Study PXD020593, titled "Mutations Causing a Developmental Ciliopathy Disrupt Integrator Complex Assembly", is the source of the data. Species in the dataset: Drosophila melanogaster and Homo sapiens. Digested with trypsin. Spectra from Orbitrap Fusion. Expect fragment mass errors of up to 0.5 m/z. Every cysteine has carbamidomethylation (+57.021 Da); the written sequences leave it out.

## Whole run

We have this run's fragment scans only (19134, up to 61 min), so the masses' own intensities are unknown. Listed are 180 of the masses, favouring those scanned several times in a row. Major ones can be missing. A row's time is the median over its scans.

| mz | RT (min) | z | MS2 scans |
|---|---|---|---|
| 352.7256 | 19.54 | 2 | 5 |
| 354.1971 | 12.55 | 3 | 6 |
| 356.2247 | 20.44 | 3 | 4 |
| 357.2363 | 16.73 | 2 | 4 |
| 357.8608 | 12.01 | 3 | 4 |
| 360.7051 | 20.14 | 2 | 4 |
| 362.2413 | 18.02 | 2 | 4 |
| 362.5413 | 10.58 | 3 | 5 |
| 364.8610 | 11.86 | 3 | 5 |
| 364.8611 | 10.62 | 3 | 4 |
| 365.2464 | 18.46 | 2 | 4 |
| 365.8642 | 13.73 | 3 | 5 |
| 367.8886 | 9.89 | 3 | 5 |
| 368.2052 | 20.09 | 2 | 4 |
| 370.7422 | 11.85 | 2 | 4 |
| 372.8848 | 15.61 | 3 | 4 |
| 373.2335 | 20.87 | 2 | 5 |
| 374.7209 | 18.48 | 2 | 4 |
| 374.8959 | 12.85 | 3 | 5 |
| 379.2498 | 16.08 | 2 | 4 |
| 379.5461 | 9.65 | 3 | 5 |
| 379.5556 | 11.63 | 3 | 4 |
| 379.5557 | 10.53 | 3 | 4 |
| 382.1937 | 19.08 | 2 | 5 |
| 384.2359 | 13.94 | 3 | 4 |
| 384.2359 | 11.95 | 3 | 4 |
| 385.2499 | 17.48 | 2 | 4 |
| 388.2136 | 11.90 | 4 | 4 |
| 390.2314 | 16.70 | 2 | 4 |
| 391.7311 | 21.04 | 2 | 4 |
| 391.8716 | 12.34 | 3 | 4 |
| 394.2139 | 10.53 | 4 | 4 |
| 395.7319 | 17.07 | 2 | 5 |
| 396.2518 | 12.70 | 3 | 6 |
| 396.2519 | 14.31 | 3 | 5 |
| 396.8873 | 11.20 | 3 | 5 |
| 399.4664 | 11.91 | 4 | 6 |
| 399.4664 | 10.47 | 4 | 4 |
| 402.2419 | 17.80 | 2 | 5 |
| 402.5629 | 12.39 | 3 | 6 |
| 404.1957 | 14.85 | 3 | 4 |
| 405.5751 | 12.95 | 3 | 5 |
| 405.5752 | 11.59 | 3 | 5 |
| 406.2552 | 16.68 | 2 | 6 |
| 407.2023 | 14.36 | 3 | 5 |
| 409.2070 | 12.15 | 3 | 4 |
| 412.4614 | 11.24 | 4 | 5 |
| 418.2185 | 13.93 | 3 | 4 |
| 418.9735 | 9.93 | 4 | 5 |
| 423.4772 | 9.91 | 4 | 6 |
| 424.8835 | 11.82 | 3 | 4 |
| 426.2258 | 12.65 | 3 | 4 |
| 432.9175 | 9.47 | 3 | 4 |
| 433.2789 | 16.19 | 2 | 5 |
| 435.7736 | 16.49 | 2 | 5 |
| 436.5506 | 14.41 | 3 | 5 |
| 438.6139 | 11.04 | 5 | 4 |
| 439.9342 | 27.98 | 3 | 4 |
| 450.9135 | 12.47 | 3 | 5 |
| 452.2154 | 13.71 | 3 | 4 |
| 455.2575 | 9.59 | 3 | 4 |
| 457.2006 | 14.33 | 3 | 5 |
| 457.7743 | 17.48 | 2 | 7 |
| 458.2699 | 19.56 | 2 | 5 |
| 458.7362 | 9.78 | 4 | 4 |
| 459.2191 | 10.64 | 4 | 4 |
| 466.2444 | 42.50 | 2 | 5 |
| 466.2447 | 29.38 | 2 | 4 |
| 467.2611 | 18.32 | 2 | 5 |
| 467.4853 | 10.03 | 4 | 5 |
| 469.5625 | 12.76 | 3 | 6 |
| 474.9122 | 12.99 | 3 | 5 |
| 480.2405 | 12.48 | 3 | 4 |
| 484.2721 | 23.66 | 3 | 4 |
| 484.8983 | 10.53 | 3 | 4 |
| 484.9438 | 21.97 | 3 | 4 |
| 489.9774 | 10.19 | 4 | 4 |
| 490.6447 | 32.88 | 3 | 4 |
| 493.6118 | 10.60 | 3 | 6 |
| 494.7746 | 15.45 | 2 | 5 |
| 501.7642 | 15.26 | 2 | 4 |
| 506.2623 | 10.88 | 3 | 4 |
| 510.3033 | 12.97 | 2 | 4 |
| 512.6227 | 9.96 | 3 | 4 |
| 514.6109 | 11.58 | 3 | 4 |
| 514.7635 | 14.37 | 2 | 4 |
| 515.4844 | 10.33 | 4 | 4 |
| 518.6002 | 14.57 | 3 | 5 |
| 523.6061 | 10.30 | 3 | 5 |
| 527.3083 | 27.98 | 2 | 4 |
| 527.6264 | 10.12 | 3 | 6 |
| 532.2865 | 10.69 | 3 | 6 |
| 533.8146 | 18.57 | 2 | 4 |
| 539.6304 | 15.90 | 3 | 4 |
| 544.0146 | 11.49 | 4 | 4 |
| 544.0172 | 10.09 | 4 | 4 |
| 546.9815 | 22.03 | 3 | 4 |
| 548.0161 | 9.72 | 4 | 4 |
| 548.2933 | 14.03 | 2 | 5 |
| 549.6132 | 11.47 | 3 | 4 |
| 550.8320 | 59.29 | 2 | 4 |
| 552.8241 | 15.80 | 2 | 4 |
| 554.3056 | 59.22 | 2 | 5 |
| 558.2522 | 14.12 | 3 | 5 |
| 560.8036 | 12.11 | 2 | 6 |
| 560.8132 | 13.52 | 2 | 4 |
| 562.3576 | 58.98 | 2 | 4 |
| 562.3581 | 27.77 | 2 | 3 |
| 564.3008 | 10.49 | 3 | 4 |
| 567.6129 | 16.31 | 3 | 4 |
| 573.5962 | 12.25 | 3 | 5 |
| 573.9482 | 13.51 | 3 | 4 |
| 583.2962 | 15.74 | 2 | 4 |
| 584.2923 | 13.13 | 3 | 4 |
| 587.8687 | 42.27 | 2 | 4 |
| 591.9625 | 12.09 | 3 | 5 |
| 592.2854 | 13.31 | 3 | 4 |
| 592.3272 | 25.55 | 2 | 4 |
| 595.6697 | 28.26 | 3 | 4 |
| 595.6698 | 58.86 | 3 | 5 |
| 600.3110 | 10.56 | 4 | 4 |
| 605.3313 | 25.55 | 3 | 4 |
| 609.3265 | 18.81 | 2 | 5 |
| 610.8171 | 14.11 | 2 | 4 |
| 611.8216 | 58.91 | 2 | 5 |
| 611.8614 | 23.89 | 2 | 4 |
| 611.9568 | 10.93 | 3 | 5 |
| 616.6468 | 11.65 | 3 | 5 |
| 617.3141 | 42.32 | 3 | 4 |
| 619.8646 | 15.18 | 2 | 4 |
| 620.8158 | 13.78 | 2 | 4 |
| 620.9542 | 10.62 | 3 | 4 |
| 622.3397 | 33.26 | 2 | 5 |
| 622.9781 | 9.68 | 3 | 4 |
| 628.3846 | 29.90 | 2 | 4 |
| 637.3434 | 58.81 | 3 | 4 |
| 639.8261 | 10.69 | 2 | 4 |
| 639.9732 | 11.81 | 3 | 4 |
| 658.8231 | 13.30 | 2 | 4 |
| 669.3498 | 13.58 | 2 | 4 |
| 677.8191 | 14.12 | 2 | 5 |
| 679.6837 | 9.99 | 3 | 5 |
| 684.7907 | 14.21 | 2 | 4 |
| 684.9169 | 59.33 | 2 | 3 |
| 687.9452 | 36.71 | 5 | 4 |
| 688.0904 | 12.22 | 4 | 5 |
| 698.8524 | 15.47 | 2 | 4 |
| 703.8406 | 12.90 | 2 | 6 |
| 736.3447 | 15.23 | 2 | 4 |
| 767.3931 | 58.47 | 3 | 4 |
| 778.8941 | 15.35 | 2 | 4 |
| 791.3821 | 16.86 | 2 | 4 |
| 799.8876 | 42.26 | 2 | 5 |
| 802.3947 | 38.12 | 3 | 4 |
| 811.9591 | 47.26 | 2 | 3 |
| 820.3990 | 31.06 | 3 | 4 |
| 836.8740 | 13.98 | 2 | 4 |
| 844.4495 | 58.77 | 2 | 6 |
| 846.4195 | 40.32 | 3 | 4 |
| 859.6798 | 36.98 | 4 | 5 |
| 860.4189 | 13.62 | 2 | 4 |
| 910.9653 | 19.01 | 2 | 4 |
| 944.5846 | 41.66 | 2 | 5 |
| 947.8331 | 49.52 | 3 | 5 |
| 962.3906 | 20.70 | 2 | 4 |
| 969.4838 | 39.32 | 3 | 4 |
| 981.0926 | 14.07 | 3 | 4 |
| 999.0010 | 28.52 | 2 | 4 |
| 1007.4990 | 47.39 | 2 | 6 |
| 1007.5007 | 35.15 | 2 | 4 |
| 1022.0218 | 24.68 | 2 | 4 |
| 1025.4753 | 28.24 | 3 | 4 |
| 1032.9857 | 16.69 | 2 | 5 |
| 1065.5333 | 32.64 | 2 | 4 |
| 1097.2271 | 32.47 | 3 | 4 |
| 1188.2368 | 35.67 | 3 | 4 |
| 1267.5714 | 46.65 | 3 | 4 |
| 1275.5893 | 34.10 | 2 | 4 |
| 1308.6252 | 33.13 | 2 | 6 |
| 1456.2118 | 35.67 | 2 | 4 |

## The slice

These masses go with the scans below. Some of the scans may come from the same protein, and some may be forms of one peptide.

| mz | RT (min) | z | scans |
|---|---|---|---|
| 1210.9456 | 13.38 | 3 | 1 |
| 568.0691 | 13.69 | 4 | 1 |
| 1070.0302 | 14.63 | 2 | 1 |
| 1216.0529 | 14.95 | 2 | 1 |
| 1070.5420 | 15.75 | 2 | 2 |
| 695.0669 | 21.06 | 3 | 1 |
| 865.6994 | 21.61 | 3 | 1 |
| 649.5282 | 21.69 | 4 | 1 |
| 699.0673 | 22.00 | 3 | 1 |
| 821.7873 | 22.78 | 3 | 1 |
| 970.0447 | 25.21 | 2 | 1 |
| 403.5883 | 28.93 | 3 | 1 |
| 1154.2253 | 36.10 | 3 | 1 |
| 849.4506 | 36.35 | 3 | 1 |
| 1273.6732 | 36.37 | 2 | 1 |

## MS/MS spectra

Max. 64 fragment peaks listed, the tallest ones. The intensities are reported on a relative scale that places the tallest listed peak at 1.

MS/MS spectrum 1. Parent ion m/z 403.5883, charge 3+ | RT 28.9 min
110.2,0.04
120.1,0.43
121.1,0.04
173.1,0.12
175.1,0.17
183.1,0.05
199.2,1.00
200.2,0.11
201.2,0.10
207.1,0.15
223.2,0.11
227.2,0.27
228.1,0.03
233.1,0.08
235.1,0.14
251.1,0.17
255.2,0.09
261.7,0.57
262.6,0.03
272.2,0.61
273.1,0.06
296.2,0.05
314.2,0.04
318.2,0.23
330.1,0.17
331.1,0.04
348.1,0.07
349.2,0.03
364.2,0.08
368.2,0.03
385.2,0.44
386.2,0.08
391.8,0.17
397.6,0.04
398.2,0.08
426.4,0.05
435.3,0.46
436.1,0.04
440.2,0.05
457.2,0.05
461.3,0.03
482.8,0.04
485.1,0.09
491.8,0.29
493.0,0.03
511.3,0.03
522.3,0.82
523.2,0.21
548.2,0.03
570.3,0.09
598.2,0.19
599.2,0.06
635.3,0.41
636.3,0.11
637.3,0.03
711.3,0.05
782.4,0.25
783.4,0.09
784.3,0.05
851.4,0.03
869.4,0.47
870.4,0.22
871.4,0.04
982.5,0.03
Best match: LLLSFLHIPR - 99%
Source protein: Negative elongation factor A (Nelf-A, Q86NP2)
Peak identities: {"F immonium": 120.1, "y1": 175.1, "a2": 199.2, "b2": 227.2, "y2-NH3": 255.2, "y6 3+ or y4 2+": 261.7, "y2": 272.2, "y5 2+": 318.2, "y3-NH3": 368.2, "y3": 385.2, "y3 M+1": 386.2, "y6 2+": 391.8, "y7 2+": 435.3, "y8-H2O 2+": 482.8, "y8 2+": 491.8, "y4": 522.3, "y4 M+1": 523.2, "y5": 635.3, "y5 M+1": 636.3, "y6": 782.4, "y6 M+1": 783.4, "y7": 869.4, "y7 M+1": 870.4, "y8": 982.5}

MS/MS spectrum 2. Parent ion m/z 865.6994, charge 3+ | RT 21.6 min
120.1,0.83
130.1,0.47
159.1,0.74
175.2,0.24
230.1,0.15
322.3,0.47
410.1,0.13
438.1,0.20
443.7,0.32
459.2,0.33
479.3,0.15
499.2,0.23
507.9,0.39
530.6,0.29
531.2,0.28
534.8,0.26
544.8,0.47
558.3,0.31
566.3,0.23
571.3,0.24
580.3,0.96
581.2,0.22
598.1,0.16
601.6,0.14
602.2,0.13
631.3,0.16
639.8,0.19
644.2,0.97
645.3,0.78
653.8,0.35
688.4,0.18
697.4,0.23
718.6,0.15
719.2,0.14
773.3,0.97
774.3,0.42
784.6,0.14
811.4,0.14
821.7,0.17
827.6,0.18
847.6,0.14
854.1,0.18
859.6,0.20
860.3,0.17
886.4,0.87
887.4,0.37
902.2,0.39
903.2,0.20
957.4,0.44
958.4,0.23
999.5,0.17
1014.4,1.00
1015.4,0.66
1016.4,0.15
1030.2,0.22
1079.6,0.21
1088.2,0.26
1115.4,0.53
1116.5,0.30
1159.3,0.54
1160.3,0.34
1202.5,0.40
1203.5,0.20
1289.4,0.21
Best match: DQGHCGSCWAFSSTGALEGQHFR - 99%
Source protein: Cathepsin L1 (CtsL1, Q95029)
Peak identities: {"F immonium": 120.1, "W immonium": 159.1, "y1": 175.2, "y3 2+": 230.1, "a4": 410.1, "b4": 438.1, "y7 2+": 443.7, "y3": 459.2, "y8 2+": 479.3, "y9 2+": 507.9, "b9 2+": 544.8, "y10 2+": 558.3, "b10 2+": 580.3, "b5": 598.1, "y11 2+": 601.6, "y5": 644.2, "b11 2+": 653.8, "b12-H2O 2+": 688.4, "b12 2+": 697.4, "y13 2+": 718.6, "y6": 773.3, "y6 M+1": 774.3, "y21 3+": 784.6, "y22 3+": 827.6, "y15 2+": 847.6, "precursor-H2O 3+": 859.6, "y7": 886.4, "y7 M+1": 887.4, "b8": 902.2, "b8 M+1": 903.2, "y8": 957.4, "y8 M+1": 958.4, "y18 2+": 999.5, "y9": 1014.4, "y9 M+1": 1015.4, "y19 2+": 1079.6, "b9": 1088.2, "y10": 1115.4, "y10 M+1": 1116.5, "b10": 1159.3, "b10 M+1": 1160.3, "y11": 1202.5, "y11 M+1": 1203.5, "y12 or b11-NH3": 1289.4}

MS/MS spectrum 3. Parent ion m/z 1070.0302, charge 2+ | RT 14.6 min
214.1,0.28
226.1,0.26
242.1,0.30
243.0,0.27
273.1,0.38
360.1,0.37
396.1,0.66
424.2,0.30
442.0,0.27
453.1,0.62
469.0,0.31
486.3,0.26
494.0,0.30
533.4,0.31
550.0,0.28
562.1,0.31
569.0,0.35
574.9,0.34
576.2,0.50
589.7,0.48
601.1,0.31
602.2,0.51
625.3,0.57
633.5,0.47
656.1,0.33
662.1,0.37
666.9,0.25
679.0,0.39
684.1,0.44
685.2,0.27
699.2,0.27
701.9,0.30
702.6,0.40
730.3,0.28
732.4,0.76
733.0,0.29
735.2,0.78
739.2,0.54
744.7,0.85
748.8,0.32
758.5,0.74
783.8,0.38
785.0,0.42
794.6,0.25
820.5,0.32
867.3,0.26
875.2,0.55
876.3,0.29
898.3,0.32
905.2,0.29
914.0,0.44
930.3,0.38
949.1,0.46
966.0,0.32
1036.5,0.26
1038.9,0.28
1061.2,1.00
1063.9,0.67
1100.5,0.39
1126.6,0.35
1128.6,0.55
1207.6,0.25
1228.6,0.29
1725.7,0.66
Best match: QNNGATTSAGTTTTTVGNTTIK - 90%
Source protein: Negative elongation factor A (Nelf-A, Q86NP2)
Peak identities: {"b2-NH3": 226.1, "y2-H2O": 242.1, "b4-H2O": 396.1, "y11 2+": 569.0, "y5": 576.2, "y6": 633.5, "y7": 732.4, "y20 2+": 949.1, "precursor-H2O 2+": 1061.2, "y18": 1725.7}

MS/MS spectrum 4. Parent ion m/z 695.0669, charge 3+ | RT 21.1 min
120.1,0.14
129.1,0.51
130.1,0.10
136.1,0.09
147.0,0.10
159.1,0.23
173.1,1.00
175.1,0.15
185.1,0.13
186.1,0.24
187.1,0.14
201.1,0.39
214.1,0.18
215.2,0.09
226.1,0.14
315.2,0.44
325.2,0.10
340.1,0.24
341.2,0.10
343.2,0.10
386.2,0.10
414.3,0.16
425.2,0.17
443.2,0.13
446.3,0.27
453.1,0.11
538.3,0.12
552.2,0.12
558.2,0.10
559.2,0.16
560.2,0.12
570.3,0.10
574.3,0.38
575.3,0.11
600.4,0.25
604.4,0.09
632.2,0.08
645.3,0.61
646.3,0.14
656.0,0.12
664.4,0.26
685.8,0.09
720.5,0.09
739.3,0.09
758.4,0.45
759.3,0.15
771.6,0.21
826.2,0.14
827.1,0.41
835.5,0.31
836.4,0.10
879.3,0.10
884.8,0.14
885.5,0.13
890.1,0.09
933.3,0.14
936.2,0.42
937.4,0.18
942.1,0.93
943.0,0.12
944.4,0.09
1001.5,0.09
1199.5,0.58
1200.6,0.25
Best match: TVNVQTIKPTGSVLAQGTIR - 99%
Source protein: LD22513p (Rcd1, Q8T076)
Peak identities: {"a2": 173.1, "y1": 175.1, "b2": 201.1, "b3": 315.2, "a4": 386.2, "b4": 414.3, "b8 2+ or y13 3+": 443.2, "y4": 446.3, "b11 2+": 570.3, "y5": 574.3, "y5 M+1": 575.3, "y12 2+": 600.4, "y6": 645.3, "y6 M+1": 646.3, "y13 2+": 664.4, "b7-NH3": 739.3, "y7": 758.4, "y7 M+1": 759.3, "y15 2+": 771.6, "y16 2+": 835.5, "y18 2+": 942.1, "y9": 944.4, "y10": 1001.5, "y12": 1199.5, "y12 M+1": 1200.6}

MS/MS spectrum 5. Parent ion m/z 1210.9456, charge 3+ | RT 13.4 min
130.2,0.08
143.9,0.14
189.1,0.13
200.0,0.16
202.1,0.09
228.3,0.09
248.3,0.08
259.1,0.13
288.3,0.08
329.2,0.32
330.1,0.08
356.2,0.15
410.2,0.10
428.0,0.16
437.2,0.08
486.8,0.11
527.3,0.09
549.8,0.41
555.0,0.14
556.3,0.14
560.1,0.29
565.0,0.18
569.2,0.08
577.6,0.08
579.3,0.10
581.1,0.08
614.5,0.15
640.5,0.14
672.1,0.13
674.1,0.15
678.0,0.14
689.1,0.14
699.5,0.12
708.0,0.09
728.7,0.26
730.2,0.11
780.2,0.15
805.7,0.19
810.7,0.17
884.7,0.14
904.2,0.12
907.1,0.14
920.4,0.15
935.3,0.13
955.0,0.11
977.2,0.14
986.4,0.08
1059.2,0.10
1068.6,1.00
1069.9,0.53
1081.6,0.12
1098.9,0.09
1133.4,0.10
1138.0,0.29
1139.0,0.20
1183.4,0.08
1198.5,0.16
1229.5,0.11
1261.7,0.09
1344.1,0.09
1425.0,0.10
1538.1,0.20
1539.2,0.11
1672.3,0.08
Best match: TVQVQVQAQQQQQPQQQQATQQQSQQAPQRR isolated at M+1 - 35%
Source protein: Negative elongation factor A (Nelf-A, Q86NP2), if the peptide is right
Peak identities: {"b3": 329.2, "b4-H2O": 410.2, "b4 or b8 2+": 428.0, "y9 2+": 549.8, "y4 or b5": 556.3, "y11 2+": 678.0, "y25-H2O 3+": 986.4, "y18 2+": 1068.6, "y26 2+ or b27 2+": 1538.1}

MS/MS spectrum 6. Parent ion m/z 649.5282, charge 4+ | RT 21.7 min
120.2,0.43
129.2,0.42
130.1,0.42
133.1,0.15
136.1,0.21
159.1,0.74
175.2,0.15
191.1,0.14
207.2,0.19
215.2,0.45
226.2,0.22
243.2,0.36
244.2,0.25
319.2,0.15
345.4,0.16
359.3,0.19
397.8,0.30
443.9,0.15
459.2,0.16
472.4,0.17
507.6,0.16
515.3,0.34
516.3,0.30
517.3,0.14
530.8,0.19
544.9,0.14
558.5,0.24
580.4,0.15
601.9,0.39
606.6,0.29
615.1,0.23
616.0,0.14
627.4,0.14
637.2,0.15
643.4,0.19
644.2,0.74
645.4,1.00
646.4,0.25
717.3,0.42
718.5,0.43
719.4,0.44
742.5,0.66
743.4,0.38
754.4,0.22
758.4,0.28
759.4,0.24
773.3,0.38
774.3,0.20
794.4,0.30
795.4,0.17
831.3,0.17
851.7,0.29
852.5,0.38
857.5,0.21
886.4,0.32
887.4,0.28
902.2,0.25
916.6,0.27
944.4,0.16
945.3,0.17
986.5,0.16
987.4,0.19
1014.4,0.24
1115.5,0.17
The same neutral mass as scan 2, in a different charge state and at about the same time. Shared peaks include scan 2's y5, y6, y7, y7 2+, y9, y10, y10 2+ and y11 2+.
Best match: DQGHCGSCWAFSSTGALEGQHFR - 99%
Source protein: Cathepsin L1 (CtsL1, Q95029)
Peak identities: {"F immonium": 120.2, "W immonium": 159.1, "y1": 175.2, "y7 2+": 443.9, "y3": 459.2, "b9 2+": 544.9, "y10 2+": 558.5, "b10 2+": 580.4, "y11 2+": 601.9, "y5": 644.2, "y14 2+": 754.4, "y6": 773.3, "y6 M+1": 774.3, "y7": 886.4, "b8": 902.2, "y9": 1014.4, "y10": 1115.5}

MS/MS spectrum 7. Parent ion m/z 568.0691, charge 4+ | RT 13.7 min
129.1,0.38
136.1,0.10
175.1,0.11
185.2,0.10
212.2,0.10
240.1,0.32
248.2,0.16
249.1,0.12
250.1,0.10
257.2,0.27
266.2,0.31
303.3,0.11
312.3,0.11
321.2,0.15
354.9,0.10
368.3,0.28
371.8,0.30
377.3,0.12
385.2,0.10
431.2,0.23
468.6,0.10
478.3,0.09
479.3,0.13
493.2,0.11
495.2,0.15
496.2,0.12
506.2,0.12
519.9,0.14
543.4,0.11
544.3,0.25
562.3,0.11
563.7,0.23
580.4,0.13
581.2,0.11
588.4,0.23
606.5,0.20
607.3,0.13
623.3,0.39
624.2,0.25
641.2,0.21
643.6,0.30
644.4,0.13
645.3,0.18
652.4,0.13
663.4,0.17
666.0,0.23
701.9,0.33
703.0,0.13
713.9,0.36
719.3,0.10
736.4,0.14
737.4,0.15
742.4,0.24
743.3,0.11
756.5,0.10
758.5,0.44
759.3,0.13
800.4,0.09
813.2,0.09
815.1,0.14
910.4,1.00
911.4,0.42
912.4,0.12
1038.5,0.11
Best match: QQQQQILVQHKPAPTLQQR - 99%
Source protein: Negative elongation factor A (Nelf-A, Q86NP2)
Peak identities: {"b2 2+": 129.1, "y1": 175.1, "b2-NH3": 240.1, "b2": 257.2, "y6 2+": 371.8, "b3": 385.2, "y3": 431.2, "b4-H2O": 495.2, "y9 2+": 519.9, "y4": 544.3, "precursor-H2O 4+": 563.7, "y10 2+": 588.4, "b5-H2O": 623.3, "b5": 641.2, "y11-H2O 2+": 643.6, "y5": 645.3, "y11 2+": 652.4, "y12 2+": 701.9, "b6-H2O": 736.4, "b6-NH3": 737.4, "y6": 742.4, "y6 M+1": 743.3, "y13 2+": 758.5, "y14 2+": 815.1, "y8": 910.4, "y8 M+1": 911.4}

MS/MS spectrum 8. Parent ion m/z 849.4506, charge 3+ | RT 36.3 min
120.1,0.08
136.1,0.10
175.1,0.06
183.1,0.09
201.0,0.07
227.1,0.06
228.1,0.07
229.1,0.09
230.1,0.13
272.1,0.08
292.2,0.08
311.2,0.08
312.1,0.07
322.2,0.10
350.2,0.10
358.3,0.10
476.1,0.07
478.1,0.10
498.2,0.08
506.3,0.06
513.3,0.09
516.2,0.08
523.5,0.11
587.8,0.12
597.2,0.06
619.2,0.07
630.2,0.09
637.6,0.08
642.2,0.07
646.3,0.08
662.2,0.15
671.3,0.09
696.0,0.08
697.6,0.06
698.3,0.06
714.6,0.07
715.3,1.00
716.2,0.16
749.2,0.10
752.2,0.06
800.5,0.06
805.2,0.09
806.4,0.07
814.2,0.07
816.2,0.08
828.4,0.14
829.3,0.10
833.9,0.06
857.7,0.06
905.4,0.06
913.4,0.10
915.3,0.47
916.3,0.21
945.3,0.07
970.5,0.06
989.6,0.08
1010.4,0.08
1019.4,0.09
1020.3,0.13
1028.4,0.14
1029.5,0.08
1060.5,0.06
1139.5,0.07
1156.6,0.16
Best match: WYQALSTITQVVQISLPNTNNR - 90%
Source protein: LD22513p (Rcd1, Q8T076)
Peak identities: {"Y immonium": 136.1, "y1": 175.1, "y2-NH3": 272.1, "a2": 322.2, "b2": 350.2, "y6 2+": 358.3, "b3": 478.1, "b11 2+": 646.3, "b5": 662.2, "b12 2+": 696.0, "y6-NH3": 698.3, "y6": 715.3, "y6 M+1": 716.2, "b6": 749.2, "y7": 828.4, "y7 M+1": 829.3, "y8": 915.3, "y8 M+1": 916.3, "y9-H2O": 1010.4, "y9": 1028.4, "y9 M+1": 1029.5, "y10-NH3": 1139.5, "y10": 1156.6}

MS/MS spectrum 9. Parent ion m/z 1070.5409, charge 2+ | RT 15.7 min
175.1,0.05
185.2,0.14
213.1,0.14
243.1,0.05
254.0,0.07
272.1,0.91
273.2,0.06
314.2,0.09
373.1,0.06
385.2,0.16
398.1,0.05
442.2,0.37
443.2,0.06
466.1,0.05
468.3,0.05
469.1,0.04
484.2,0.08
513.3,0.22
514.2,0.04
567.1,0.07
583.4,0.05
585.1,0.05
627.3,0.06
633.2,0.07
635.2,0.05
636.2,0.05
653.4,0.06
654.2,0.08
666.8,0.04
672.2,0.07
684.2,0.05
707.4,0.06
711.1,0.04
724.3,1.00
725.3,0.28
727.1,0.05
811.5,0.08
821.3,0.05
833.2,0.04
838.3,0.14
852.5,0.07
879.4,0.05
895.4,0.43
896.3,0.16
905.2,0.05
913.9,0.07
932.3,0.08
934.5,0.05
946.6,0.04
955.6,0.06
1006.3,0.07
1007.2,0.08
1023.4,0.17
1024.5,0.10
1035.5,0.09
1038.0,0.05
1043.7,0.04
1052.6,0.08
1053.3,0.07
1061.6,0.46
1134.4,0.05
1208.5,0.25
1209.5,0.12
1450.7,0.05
Best match: LVTSTTSGGQGQQGNPNAGLPR - 99%
Source protein: Negative elongation factor A (Nelf-A, Q86NP2)
Peak identities: {"y1": 175.1, "a2": 185.2, "b2": 213.1, "y2-H2O": 254.0, "y2": 272.1, "b3": 314.2, "a4": 373.1, "y3": 385.2, "y4": 442.2, "y4 M+1": 443.2, "b5-H2O": 484.2, "y5": 513.3, "y5 M+1": 514.2, "y6": 627.3, "b7-H2O": 672.2, "y7-NH3": 707.4, "y7": 724.3, "y7 M+1": 725.3, "y8-NH3": 821.3, "y8": 838.3, "y9": 895.4, "y9 M+1": 896.3, "y19 2+": 913.9, "b10": 932.3, "y10": 1023.4, "y10 M+1": 1024.5, "precursor-H2O 2+": 1061.6, "y11-NH3": 1134.4, "y12": 1208.5, "y12 M+1": 1209.5, "y15": 1450.7}

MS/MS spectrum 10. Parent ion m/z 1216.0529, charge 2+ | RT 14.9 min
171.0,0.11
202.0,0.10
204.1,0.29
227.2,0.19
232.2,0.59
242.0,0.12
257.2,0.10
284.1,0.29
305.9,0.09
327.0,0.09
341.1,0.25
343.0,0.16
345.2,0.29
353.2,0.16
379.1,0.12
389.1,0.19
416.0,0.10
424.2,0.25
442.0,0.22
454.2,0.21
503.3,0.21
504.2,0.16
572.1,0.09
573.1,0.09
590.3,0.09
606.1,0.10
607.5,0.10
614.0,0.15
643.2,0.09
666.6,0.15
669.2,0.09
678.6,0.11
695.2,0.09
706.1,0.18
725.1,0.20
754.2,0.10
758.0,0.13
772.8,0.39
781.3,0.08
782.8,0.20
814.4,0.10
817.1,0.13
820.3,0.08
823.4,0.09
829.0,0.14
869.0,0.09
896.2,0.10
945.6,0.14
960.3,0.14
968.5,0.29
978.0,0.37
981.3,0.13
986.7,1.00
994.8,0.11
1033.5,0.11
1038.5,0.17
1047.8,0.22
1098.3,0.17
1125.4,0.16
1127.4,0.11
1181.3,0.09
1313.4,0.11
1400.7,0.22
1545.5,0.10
Best match: VTTSAPENSGSSTSSGGSGNYGTIGR - 90%
Source protein: Protein enabled (ena, Q8T4F7)
Peak identities: {"y2": 232.2, "b3-H2O": 284.1, "y3": 345.2, "b4": 389.1, "y5": 503.3, "y6": 666.6, "y17 2+": 772.8, "y8-NH3": 820.3, "y10": 981.3, "y21 2+": 986.7, "y11": 1038.5, "y12": 1125.4, "y14": 1313.4, "y15": 1400.7}

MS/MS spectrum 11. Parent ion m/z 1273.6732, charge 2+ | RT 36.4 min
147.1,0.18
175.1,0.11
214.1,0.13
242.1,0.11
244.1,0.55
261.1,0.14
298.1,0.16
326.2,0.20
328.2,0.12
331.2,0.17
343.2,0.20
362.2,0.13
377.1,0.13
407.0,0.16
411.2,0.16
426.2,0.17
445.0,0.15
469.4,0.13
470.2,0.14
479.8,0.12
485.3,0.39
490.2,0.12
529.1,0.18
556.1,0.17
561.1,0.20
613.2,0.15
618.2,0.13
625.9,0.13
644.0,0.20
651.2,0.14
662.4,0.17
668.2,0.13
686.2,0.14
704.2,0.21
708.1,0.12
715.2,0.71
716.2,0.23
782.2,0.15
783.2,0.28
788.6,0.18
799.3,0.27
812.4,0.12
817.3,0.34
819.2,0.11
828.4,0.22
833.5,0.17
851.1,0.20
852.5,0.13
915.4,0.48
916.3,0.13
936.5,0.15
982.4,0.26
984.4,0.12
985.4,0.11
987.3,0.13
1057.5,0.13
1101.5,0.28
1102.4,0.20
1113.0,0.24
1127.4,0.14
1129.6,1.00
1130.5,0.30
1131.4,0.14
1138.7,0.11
Same neutral mass as scan 8, in a different charge state and at about the same time. Recurring here: scan 8's b5, y1, y6, y7 and y8.
Best match: WYQALSTITQVVQISLPNTNNR - 90%
Source protein: LD22513p (Rcd1, Q8T076)
Peak identities: {"y1": 175.1, "y5": 618.2, "b5": 662.4, "y6": 715.2, "y6 M+1": 716.2, "y7": 828.4, "y8": 915.4, "y8 M+1": 916.3}

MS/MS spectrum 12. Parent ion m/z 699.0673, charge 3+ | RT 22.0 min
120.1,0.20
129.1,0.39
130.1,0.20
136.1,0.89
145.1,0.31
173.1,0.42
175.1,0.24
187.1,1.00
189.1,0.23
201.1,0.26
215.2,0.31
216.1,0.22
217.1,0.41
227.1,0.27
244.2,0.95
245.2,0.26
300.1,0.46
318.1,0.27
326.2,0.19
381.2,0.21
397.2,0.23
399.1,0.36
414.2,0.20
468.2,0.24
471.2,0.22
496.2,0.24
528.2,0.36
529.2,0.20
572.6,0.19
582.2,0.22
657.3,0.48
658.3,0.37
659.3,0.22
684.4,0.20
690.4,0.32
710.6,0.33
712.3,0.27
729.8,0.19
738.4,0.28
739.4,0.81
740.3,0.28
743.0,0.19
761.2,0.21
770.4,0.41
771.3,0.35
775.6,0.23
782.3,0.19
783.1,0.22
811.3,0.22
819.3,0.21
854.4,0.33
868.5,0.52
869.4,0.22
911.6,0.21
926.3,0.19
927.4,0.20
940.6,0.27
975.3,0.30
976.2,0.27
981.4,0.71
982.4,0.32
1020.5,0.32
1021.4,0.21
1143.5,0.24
Best match: TATNSGPVIISQTIIQPAKR - 99%
Source protein: Negative elongation factor A (Nelf-A, Q86NP2)
Peak identities: {"a2": 145.1, "b2": 173.1, "y1": 175.1, "y4": 471.2, "y12 2+": 684.4, "y6": 712.3, "y15 2+": 811.3, "y16 2+": 854.4, "y17 2+": 911.6}

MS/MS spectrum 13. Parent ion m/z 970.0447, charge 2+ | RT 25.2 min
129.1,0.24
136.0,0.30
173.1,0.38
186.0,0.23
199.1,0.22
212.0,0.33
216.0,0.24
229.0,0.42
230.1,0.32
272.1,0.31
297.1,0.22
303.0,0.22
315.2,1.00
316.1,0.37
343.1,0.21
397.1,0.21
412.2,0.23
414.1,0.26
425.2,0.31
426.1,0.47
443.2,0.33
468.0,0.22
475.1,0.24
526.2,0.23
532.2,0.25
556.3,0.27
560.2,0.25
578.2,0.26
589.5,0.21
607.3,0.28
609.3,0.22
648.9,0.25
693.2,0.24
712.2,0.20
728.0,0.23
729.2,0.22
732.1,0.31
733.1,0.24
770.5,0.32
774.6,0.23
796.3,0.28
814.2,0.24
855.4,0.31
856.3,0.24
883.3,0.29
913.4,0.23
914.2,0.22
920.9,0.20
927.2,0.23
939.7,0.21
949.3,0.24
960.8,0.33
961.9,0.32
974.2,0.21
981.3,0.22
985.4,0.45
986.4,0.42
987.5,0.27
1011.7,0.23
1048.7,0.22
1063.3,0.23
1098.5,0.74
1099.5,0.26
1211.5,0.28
Relative to scan 12, the neutral mass is about 156.11 Da lighter. Recurring here: that scan's b2. Shifted by that mass: that scan's y4 to 315.2 (y3 here), y6 to 556.3 (y5 here).
Best match: TATNSGPVIISQTIIQPAK - 99%
Source protein: Negative elongation factor A (Nelf-A, Q86NP2)
Peak identities: {"y1-H2O": 129.1, "b2": 173.1, "y3-H2O": 297.1, "y3": 315.2, "y4-H2O": 425.2, "y4": 443.2, "b5": 475.1, "b6": 532.2, "y5": 556.3, "y7": 770.5, "precursor-H2O 2+": 960.8, "y9": 985.4, "y10": 1098.5, "y10 M+1": 1099.5, "y11": 1211.5}

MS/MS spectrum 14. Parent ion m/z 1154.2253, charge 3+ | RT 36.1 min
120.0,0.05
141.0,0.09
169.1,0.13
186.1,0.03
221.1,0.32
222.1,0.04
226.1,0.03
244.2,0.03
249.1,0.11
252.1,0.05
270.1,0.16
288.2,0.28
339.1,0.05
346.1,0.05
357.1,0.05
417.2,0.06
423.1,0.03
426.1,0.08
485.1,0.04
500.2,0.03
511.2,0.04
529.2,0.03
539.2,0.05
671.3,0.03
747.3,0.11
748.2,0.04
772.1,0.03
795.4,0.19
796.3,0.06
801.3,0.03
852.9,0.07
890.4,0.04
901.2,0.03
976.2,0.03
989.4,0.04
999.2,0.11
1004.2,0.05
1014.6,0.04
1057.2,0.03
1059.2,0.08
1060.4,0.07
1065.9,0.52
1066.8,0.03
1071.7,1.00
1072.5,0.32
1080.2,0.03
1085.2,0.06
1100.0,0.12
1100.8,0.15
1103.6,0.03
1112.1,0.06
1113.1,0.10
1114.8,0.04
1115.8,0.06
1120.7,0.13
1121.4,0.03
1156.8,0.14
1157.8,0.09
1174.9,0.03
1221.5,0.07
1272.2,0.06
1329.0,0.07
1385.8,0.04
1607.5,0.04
Best match: TFPATSSLNTEISDYEDTRPIFIDMVNDLR - 90%
Source protein: Negative elongation factor A (Nelf-A, Q86NP2)
Peak identities: {"F immonium": 120.0, "a2": 221.1, "b2": 249.1, "y2-H2O": 270.1, "y2": 288.2, "b3": 346.1, "b4": 417.2, "y6": 747.3, "y6 M+1": 748.2, "y13 2+": 795.4, "y14 2+": 852.9, "y16 2+": 999.2, "y28-H2O 3+ or y28-NH3 3+": 1065.9, "y28 3+": 1071.7, "y18 2+": 1100.0, "y29 3+": 1120.7, "y19 2+": 1156.8}

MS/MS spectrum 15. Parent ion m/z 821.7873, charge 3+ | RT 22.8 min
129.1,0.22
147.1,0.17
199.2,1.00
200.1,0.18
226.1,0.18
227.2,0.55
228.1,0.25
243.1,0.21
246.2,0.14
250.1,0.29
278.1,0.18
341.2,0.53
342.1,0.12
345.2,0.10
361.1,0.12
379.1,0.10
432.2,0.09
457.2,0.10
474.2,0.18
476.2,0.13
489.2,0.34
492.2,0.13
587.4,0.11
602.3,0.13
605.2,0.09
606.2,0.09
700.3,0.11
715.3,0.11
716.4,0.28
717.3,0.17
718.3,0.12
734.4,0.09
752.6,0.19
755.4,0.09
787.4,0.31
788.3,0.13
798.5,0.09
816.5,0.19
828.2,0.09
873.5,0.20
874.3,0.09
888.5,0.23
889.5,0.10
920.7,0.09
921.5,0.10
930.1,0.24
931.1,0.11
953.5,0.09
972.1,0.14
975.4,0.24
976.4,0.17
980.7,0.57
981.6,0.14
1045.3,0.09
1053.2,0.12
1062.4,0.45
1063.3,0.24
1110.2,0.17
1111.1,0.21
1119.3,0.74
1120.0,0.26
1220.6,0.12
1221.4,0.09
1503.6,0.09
Best match: LINYTLNKPSVGTSSTANIGSVVK - 99%
Source protein: LD22513p (Rcd1, Q8T076)
Peak identities: {"y1-H2O": 129.1, "y1": 147.1, "a2": 199.2, "b2": 227.2, "y2": 246.2, "b3": 341.2, "y3": 345.2, "y4": 432.2, "a4": 476.2, "y5": 489.2, "y6": 602.3, "b5": 605.2, "b6-H2O": 700.3, "y7": 716.4, "y7 M+1": 717.3, "y16 2+": 752.6, "y8": 787.4, "y17 2+": 816.5, "y18 2+": 873.5, "y9": 888.5, "y9 M+1": 889.5, "y19 2+": 930.1, "y10": 975.4, "y10 M+1": 976.4, "y20 2+": 980.7, "y21 2+ or y11": 1062.4, "y22 2+": 1119.3, "y13": 1220.6, "y13 M+1": 1221.4, "y16": 1503.6}

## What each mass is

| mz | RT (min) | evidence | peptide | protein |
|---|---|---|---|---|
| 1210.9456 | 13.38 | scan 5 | TVQVQVQAQQQQQPQQQQATQQQSQQAPQRR isolated at M+1 (only a guess) | Nelf-A, if the peptide is right |
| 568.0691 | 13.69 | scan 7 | QQQQQILVQHKPAPTLQQR | Nelf-A |
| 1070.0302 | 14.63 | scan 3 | QNNGATTSAGTTTTTVGNTTIK | Nelf-A |
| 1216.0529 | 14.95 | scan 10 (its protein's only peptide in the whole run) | VTTSAPENSGSSTSSGGSGNYGTIGR | ena (rests on one peptide) |
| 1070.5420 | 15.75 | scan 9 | LVTSTTSGGQGQQGNPNAGLPR | Nelf-A |
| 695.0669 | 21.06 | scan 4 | TVNVQTIKPTGSVLAQGTIR | Rcd1 |
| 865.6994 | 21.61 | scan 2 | DQGHCGSCWAFSSTGALEGQHFR | CtsL1 |
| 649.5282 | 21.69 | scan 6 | DQGHCGSCWAFSSTGALEGQHFR | CtsL1 |
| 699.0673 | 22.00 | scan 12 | TATNSGPVIISQTIIQPAKR | Nelf-A |
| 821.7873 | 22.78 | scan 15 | LINYTLNKPSVGTSSTANIGSVVK | Rcd1 |
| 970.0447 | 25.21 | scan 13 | TATNSGPVIISQTIIQPAK | Nelf-A |
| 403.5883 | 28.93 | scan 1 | LLLSFLHIPR | Nelf-A |
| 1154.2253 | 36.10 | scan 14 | TFPATSSLNTEISDYEDTRPIFIDMVNDLR | Nelf-A |
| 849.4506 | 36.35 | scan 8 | WYQALSTITQVVQISLPNTNNR | Rcd1 |
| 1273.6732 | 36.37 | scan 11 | WYQALSTITQVVQISLPNTNNR | Rcd1 |

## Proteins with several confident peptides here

- Scans 1, 3, 7, 9, 12, 13 and 14: 7 peptides of Negative elongation factor A (Nelf-A, Q86NP2). These scans cover residues 56-65, 99-128, 492-513, 657-676 and 1080-1120 of its 1251 residues. Scan 5 may belong here too.
- Scans 4, 8, 11 and 15: 3 peptides of LD22513p (Rcd1, Q8T076). These scans cover residues 381-402, 687-710 and 942-961 of its 1066 residues.